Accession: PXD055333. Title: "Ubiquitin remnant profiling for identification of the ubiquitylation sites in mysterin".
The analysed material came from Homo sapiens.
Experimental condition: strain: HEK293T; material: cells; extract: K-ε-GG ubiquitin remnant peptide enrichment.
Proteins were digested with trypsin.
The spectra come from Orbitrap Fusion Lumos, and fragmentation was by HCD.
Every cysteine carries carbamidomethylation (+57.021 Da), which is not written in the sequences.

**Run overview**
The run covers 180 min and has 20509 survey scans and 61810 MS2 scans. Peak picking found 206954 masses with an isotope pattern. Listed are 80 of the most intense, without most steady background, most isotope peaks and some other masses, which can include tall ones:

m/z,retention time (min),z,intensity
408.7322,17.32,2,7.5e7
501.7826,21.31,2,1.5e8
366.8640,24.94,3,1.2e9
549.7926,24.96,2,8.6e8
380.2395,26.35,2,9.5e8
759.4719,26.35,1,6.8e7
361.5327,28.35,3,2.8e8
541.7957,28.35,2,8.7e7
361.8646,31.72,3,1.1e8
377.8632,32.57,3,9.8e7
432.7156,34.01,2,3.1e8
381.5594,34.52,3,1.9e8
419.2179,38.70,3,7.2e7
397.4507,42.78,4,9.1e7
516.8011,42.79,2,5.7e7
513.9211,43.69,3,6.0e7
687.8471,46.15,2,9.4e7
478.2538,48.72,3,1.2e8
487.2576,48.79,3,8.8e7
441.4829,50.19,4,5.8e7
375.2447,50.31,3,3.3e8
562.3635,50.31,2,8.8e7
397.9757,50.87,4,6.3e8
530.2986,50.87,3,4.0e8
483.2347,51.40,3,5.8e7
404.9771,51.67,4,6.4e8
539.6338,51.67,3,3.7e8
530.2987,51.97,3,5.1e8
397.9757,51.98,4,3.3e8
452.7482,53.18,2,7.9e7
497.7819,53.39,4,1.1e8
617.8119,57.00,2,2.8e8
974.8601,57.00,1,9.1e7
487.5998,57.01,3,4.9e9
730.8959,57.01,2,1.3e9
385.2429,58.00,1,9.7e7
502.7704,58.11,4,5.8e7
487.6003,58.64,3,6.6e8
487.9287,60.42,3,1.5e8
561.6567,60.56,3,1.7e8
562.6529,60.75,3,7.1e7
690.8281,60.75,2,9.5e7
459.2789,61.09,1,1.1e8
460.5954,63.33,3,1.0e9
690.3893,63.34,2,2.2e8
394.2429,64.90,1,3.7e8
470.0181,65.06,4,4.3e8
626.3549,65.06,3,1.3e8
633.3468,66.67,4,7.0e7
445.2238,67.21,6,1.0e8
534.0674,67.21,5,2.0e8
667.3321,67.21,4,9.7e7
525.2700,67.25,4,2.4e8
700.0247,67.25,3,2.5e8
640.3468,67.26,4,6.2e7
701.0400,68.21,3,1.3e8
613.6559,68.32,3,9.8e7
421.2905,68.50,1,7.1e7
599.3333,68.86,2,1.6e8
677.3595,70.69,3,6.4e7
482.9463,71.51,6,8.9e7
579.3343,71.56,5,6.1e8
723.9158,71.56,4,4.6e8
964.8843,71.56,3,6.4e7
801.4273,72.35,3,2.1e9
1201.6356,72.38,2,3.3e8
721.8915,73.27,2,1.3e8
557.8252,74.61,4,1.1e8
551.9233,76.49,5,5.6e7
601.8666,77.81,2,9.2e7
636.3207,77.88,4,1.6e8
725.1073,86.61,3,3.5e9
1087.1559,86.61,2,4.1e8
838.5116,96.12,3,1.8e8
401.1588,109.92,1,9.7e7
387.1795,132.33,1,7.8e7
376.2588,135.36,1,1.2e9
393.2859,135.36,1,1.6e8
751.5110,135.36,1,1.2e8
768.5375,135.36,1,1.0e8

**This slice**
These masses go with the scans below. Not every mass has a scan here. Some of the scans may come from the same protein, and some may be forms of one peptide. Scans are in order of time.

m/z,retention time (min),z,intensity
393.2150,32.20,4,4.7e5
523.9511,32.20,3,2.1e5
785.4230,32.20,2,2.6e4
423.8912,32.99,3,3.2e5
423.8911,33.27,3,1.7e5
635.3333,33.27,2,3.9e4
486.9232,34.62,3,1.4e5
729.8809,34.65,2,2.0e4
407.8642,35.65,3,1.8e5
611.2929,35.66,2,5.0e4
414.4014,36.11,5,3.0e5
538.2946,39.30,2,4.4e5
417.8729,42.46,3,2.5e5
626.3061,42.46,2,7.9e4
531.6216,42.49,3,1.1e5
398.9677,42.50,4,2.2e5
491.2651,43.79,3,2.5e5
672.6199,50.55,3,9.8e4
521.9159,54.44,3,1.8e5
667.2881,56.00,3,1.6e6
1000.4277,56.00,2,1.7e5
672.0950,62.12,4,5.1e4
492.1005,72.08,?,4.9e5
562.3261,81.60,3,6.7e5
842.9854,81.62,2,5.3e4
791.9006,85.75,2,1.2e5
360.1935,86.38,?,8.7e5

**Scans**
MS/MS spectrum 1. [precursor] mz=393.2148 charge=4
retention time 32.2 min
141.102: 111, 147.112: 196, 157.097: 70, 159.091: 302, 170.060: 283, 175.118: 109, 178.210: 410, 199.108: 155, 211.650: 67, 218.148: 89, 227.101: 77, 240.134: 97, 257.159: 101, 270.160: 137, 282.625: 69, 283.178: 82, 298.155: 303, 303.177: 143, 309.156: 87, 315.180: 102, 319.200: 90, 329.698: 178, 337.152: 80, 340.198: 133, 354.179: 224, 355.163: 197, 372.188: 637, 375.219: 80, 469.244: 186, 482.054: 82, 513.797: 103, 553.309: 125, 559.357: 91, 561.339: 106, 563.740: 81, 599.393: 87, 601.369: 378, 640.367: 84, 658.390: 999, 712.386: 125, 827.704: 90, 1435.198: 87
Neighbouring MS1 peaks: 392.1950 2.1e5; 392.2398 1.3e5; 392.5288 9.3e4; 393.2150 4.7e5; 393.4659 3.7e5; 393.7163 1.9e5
Ranking:
1) KQDPEWKPK(gg)TAK - 99%
Labelled peaks: 147.11 [y1] | 218.15 [y2] | 319.20 [y3] | 561.34 [y4] | 658.39 [y5] | 329.70 [y5 2+] | 257.16 [b2] | 372.19 [b3] | 469.24 [b4] | 640.37 [y5-H2O] | 240.13 [b2-NH3] | 354.18 [b3-H2O] | 355.16 [b3-NH3] | 199.11 [int(PE-CO)] | 227.10 [int(PE)] | 315.18 [int(WK)] | 340.20 [int(PK(gg))] | 159.09 [imm(W)]

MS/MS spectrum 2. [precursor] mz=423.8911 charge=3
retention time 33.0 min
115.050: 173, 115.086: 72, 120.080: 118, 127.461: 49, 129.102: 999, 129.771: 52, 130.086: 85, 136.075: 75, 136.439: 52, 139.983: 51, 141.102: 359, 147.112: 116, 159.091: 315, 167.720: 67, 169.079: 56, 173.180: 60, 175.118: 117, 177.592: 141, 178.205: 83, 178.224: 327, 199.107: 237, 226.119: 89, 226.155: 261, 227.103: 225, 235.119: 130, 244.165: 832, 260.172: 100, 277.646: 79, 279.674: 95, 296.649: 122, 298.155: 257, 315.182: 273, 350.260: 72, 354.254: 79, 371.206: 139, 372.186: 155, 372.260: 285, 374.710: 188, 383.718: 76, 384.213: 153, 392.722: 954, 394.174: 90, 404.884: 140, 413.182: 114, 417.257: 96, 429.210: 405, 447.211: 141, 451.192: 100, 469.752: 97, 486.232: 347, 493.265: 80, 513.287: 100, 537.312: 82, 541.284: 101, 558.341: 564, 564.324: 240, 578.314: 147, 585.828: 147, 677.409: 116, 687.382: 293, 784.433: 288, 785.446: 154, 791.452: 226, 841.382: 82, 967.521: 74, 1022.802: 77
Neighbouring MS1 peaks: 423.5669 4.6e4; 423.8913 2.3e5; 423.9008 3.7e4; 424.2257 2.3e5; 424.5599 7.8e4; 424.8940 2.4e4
Ranking:
1) K(gg)QDPEWKPK - 99%
Labelled peaks: 147.11 [y1] | 244.17 [y2] | 372.26 [y3] | 558.34 [y4] | 279.67 [y4 2+] | 687.38 [y5] | 784.43 [y6] | 392.72 [y6 2+] | 371.21 [b2] | 486.23 [b3] | 129.10 [y1-H2O] | 130.09 [y1-NH3] | 226.16 [y2-H2O] | 383.72 [y6-H2O 2+] | 384.21 [y6-NH3 2+] | 177.59 [b2-NH3 2+] | 413.18 [int(PEW)] | 159.09 [imm(W)]

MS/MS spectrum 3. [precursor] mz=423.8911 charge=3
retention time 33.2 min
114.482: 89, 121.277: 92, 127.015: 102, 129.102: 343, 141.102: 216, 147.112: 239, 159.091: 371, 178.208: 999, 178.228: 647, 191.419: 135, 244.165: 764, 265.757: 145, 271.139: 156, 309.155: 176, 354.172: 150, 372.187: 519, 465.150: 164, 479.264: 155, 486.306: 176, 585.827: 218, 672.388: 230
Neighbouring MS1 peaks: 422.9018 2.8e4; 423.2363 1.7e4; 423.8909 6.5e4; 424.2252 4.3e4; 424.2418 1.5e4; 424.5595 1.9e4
Ranking:
1) KQDPEWK(gg)PK - 99%
Labelled peaks: 147.11 [y1] | 244.17 [y2] | 486.31 [y3] | 672.39 [y4] | 372.19 [b3] | 129.10 [y1-H2O] | 159.09 [imm(W)]

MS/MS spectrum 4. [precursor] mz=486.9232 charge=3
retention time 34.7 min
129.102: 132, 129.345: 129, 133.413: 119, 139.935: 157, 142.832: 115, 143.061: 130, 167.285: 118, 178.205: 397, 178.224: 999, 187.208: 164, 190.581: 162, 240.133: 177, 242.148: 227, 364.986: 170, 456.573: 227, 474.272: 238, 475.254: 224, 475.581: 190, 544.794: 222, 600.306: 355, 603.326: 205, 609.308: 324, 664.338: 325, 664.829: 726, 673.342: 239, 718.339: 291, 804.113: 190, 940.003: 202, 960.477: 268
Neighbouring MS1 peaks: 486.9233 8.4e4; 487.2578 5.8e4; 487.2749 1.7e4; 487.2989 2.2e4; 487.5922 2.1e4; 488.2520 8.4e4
Ranking:
1) IQEKK(gg)DEDIAR - 90%
2) IQEK(gg)KDEDIAR - 10%
These differ only in where the modification sits.
Labelled peaks (top candidate): 474.27 [y4] | 718.34 [y6] | 960.48 [y7] | 544.79 [y8 2+] | 609.31 [y9 2+] | 673.34 [y10 2+] | 242.15 [b2] | 600.31 [y9-H2O 2+] | 664.34 [y10-H2O 2+] | 664.83 [y10-NH3 2+]

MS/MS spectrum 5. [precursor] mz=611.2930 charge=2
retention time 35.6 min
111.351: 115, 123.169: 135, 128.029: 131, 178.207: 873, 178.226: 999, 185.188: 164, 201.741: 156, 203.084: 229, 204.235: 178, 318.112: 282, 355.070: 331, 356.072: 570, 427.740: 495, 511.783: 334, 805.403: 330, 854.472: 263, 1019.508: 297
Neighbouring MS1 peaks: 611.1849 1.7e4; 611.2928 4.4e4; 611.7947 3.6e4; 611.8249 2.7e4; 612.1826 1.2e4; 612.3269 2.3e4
Ranking:
1) MADVSAEEK(gg)K - 85%
2) MADVSAEEKK(gg) - 5%
These differ only in where the modification sits.
Labelled peaks (top candidate): 805.40 [y6] | 1019.51 [y8] | 203.08 [b2] | 318.11 [b3]

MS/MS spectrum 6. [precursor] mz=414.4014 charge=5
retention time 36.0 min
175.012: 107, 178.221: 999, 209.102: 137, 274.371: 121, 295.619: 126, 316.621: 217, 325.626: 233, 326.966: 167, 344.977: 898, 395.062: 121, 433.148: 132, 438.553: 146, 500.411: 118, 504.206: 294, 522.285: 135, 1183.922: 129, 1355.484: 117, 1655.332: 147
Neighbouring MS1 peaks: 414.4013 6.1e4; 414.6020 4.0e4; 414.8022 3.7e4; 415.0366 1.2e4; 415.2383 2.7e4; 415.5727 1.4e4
Ranking:
1) HCAHGSLEDPK(gg)SITHHK - 55%
Labelled peaks: 522.29 [y4] | 325.63 [b6 2+] | 504.21 [b9 2+] | 316.62 [b6-H2O 2+]

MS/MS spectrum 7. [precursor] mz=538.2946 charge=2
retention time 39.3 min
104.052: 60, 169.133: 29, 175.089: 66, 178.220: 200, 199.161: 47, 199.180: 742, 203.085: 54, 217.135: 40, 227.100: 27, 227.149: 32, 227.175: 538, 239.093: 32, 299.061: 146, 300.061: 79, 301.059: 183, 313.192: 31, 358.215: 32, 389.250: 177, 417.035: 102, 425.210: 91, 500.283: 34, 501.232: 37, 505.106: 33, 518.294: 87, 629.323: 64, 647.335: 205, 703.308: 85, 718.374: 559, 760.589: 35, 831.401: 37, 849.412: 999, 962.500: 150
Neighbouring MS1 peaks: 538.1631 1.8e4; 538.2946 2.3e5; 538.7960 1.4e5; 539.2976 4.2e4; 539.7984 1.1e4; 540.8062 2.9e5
Ranking:
1) LLMAEEK(gg)K - 75%
2) LLMAEEKK(gg) - 20%
These differ only in where the modification sits.
Labelled peaks (top candidate): 389.25 [y2] | 518.29 [y3] | 647.34 [y4] | 718.37 [y5] | 849.41 [y6] | 425.21 [y6 2+] | 962.50 [y7] | 227.18 [b2] | 358.22 [b3] | 500.28 [y3-H2O] | 629.32 [y4-H2O] | 831.40 [y6-H2O] | 199.18 [a2] | 175.09 [int(MA-CO)] | 203.09 [int(MA)] | 501.23 [int(EEK(gg))] | 104.05 [imm(M)]

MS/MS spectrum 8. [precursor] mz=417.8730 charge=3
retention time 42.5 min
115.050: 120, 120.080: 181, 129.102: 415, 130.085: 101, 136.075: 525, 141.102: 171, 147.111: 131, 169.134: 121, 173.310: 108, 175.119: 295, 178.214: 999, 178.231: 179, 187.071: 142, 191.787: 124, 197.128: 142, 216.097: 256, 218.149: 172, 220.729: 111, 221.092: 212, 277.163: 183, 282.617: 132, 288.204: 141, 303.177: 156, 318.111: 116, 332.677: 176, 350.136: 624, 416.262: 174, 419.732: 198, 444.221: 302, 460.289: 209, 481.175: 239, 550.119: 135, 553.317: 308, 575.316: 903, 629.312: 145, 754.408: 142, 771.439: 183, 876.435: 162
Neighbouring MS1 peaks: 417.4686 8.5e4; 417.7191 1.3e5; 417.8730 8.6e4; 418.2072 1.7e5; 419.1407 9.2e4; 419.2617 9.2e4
Ranking:
1) YGEMPVDK(gg)AK - 99%
Labelled peaks: 147.11 [y1] | 218.15 [y2] | 460.29 [y3] | 575.32 [y4] | 771.44 [y6] | 221.09 [b2] | 350.14 [b3] | 481.18 [b4] | 129.10 [y1-H2O] | 130.09 [y1-NH3] | 754.41 [y6-NH3] | 318.11 [int(GEM)] | 136.08 [imm(Y)]

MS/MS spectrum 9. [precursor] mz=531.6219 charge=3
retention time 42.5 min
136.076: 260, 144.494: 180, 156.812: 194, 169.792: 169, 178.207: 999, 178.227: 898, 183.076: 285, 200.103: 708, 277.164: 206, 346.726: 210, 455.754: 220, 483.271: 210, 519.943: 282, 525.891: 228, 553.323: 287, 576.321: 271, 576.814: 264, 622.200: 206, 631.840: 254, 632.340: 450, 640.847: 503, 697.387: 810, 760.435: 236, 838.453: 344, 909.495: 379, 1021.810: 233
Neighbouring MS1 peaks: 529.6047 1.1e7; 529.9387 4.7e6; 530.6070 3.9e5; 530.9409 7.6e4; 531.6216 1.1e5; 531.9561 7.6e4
Ranking:
1) AQLEK(gg)AGVEHQLR - 99%
Labelled peaks: 553.32 [y4] | 277.16 [y4 2+] | 838.45 [y7] | 909.50 [y8] | 576.32 [y9 2+] | 640.85 [y10 2+] | 697.39 [y11 2+] | 200.10 [b2] | 631.84 [y10-H2O 2+] | 183.08 [b2-NH3]

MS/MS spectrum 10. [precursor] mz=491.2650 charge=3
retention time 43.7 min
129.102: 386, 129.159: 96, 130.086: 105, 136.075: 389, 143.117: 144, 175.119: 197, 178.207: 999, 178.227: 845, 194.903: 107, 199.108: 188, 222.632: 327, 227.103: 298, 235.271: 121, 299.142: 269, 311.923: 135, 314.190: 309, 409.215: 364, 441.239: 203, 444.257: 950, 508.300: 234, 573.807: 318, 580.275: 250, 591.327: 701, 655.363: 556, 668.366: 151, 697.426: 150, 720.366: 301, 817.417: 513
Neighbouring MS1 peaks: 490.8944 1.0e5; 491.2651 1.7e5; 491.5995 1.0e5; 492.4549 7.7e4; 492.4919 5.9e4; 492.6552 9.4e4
Ranking:
1) KK(gg)HFPEFPATR - 90%
2) K(gg)KHFPEFPATR - 10%
These differ only in where the modification sits.
Labelled peaks (top candidate): 175.12 [y1] | 444.26 [y4] | 222.63 [y4 2+] | 591.33 [y5] | 720.37 [y6] | 817.42 [y7] | 409.22 [y7 2+] | 508.30 [b3] | 655.36 [b4] | 441.24 [b6 2+] | 199.11 [int(PE-CO)] | 227.10 [int(PE)]

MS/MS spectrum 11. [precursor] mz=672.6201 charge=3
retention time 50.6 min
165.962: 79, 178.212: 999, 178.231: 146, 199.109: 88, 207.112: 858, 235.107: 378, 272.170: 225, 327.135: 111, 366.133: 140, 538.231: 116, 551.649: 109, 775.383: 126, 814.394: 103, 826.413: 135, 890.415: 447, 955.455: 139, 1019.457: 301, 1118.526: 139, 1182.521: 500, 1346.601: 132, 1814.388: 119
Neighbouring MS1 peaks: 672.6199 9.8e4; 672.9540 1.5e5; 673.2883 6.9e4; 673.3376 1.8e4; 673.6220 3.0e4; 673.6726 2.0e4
Ranking:
1) AYADSYYYEDGGM(ox)K(gg)PR - 90%
Labelled peaks: 272.17 [y2] | 775.38 [y6] | 890.42 [y7] | 1019.46 [y8] | 1182.52 [y9] | 235.11 [b2] | 826.41 [y7-CH4SO] | 955.46 [y8-CH4SO] | 1118.53 [y9-CH4SO] | 207.11 [a2] | 327.14 [int(YY)]

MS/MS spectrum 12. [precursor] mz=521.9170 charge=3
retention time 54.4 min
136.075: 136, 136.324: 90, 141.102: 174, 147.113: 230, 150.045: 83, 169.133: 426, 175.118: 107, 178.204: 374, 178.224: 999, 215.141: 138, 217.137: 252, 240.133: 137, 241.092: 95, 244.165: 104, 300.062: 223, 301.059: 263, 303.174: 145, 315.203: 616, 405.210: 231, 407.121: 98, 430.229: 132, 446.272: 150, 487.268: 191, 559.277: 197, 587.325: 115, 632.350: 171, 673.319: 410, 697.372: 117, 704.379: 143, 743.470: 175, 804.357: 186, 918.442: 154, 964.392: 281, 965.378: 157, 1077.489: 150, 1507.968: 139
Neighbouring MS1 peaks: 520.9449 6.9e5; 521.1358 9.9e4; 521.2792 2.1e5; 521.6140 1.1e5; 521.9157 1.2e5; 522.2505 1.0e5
Ranking:
1) LMK(gg)ICMNEDPAK - 99%
Labelled peaks: 147.11 [y1] | 315.20 [y3] | 430.23 [y4] | 559.28 [y5] | 673.32 [y6] | 804.36 [y7] | 964.39 [y8] | 1077.49 [y9] | 487.27 [b3] | 217.14 [a2]

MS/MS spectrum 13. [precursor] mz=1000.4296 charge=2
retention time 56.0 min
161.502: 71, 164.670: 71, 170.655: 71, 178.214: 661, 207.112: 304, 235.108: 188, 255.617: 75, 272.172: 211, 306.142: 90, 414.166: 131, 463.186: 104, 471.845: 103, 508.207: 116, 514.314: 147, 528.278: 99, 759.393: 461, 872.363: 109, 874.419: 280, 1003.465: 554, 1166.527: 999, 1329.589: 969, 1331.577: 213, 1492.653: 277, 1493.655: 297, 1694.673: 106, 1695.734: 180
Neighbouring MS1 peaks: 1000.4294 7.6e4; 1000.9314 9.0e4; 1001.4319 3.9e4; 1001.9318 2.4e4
Relative to scan 11, the neutral mass is about 15.99 Da lighter. Shared peaks include scan 11's b2 and y2. Moved by the same mass: that scan's y6 to 759.39, y7 to 874.42, y8 to 1003.47, y9 to 1166.53.
Ranking:
1) AYADSYYYEDGGMK(gg)PR - 99%
Labelled peaks: 272.17 [y2] | 514.31 [y3] | 759.39 [y6] | 874.42 [y7] | 1003.47 [y8] | 1166.53 [y9] | 1329.59 [y10] | 1492.65 [y11] | 235.11 [b2] | 306.14 [b3] | 508.21 [b5] | 207.11 [a2] | 414.17 [int(SYY)] | 1493.66 [y11 isotope]

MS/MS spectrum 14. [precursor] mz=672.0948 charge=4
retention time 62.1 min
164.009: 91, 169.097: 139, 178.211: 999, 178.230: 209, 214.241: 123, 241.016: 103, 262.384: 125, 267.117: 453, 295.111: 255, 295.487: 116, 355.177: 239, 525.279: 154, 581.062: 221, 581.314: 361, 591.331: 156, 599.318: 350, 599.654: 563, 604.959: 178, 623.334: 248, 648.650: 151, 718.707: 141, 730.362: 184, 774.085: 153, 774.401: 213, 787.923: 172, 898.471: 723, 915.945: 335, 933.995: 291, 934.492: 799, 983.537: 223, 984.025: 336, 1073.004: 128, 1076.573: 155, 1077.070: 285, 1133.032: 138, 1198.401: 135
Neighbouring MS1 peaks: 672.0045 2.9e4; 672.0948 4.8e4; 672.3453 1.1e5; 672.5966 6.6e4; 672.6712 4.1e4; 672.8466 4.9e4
Ranking:
1) MYAPAWVAPEALQKK(gg)PEDTNRR - 50%
2) MYAPAWVAPEALQK(gg)KPEDTNRR - 40%
These differ only in where the modification sits.
Labelled peaks (top candidate): 898.47 [y14 2+] | 599.32 [y14 3+] | 934.00 [y15 2+] | 983.54 [y16 2+] | 1076.57 [y17 2+] | 774.09 [y19 3+] | 295.11 [b2] | 267.12 [a2] | 355.18 [int(PAW)] | 525.28 [int(PAWVA)] | 599.65 [y14 3+ isotope] | 1077.07 [y17 2+ isotope]

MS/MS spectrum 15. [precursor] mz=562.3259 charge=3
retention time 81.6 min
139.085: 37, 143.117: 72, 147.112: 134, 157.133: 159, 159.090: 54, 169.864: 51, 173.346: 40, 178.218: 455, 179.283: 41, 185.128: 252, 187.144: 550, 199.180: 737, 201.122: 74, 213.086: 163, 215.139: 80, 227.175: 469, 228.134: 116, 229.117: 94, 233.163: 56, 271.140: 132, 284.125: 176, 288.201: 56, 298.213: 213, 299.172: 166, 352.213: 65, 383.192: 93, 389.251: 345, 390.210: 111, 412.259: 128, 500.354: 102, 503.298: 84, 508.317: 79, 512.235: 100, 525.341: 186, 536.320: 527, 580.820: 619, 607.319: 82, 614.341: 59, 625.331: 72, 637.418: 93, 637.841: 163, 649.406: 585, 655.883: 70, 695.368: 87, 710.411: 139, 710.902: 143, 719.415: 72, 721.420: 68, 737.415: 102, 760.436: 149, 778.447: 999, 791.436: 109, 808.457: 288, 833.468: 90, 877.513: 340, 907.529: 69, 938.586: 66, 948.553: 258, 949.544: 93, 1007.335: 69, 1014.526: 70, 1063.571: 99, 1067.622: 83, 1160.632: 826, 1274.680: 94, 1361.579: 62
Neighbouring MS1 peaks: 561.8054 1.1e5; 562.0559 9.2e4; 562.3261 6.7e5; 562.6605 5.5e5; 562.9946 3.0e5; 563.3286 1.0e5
Ranking:
1) LLALNPDAVELFK(gg)K - 99%
Labelled peaks: 147.11 [y1] | 389.25 [y2] | 536.32 [y3] | 649.41 [y4] | 778.45 [y5] | 877.51 [y6] | 948.55 [y7] | 1063.57 [y8] | 1160.63 [y9] | 580.82 [y9 2+] | 1274.68 [y10] | 637.84 [y10 2+] | 227.18 [b2] | 298.21 [b3] | 525.34 [b5] | 737.42 [b7] | 808.46 [b8] | 907.53 [b9] | 760.44 [y5-H2O] | 508.32 [b5-NH3] | 719.42 [b7-H2O] | 791.44 [b8-NH3] | 199.18 [a2] | 157.13 [int(LA-CO)] | 185.13 [int(LA)] | 201.12 [int(VE-CO)] | 213.09 [int(PD)] | 228.13 [int(LN)] | 229.12 [int(VE)] | 284.13 [int(PDA)] | 299.17 [int(ALN)] | 383.19 [int(PDAV)] | 412.26 [int(LALN)] | 503.30 [int(LFK(gg))] | 512.24 [int(PDAVE)]

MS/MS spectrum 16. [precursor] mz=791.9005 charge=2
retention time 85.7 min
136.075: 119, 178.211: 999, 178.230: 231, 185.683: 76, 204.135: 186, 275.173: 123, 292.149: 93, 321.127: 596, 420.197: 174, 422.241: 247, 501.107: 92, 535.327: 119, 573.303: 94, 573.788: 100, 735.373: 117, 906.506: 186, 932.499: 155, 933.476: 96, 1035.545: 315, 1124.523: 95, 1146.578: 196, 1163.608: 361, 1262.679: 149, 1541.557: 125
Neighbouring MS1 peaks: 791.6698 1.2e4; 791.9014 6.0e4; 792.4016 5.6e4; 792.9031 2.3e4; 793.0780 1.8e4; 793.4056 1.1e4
Ranking:
1) (ac)-MFVQEEK(gg)IFAGK - 99%
Labelled peaks: 204.14 [y2] | 275.17 [y3] | 422.24 [y4] | 535.33 [y5] | 906.51 [y7] | 1035.55 [y8] | 1163.61 [y9] | 1262.68 [y10] | 321.13 [b2] | 420.20 [b3] | 1146.58 [y9-NH3] | 573.30 [y9-H2O 2+]

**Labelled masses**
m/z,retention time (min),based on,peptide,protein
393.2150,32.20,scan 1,KQDPEWKPK(gg)TAK,CCDC50
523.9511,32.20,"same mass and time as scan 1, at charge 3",KQDPEWKPK(gg)TAK,CCDC50
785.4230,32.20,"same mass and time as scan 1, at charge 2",KQDPEWKPK(gg)TAK,CCDC50
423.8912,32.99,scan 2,K(gg)QDPEWKPK,CCDC50
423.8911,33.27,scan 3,KQDPEWK(gg)PK,CCDC50
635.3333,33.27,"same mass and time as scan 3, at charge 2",KQDPEWK(gg)PK,CCDC50
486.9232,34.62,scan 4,IQEKK(gg)DEDIAR (site uncertain),CCDC50
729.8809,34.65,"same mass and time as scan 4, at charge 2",IQEKK(gg)DEDIAR (site uncertain),CCDC50
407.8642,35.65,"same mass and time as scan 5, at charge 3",MADVSAEEK(gg)K (site uncertain),UBAC1
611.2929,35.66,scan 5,MADVSAEEK(gg)K (site uncertain),UBAC1
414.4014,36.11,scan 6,HCAHGSLEDPK(gg)SITHHK (uncertain),"UBAC1, if the peptide is right"
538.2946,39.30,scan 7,LLMAEEK(gg)K (site uncertain),CCDC50 (or a close relative)
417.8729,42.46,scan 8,YGEMPVDK(gg)AK,ILK
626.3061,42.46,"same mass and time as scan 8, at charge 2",YGEMPVDK(gg)AK,ILK
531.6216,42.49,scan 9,AQLEK(gg)AGVEHQLR,AURKA
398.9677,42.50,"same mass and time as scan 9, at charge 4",AQLEK(gg)AGVEHQLR,AURKA
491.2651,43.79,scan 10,KK(gg)HFPEFPATR (site uncertain),CCDC50
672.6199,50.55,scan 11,AYADSYYYEDGGM(ox)K(gg)PR,CCDC50
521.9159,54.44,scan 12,LMK(gg)ICMNEDPAK,ILK
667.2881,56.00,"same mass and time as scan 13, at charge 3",AYADSYYYEDGGMK(gg)PR,CCDC50
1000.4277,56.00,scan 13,AYADSYYYEDGGMK(gg)PR,CCDC50
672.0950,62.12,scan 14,MYAPAWVAPEALQKK(gg)PEDTNRR (site uncertain),ILK
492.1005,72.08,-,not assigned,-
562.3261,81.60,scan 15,LLALNPDAVELFK(gg)K,UBAC1
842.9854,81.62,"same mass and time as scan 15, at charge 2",LLALNPDAVELFK(gg)K,UBAC1
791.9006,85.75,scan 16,(ac)-MFVQEEK(gg)IFAGK,UBAC1
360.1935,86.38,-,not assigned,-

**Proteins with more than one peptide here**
- Scans 1, 2, 3, 4, 7, 10, 11 and 13: 6 peptides of Coiled-coil domain-containing protein 50 (CCDC50, Q8IVM0). These scans cover residues 104-114, 128-154, 208-215 and 232-243 of its 306 residues. 1 of the peptides could also come from a close relative.
- Scans 5, 15 and 16: 3 peptides of Ubiquitin-associated domain-containing protein 1 (UBAC1, Q9BSL1). These scans cover residues 1-12, 103-112 and 166-179 of its 405 residues. Scan 6 may belong here too.
- Scans 8, 12 and 14: 3 peptides of Scaffold protein ILK (ILK, Q13418). These scans cover residues 132-141, 350-371 and 424-435 of its 452 residues.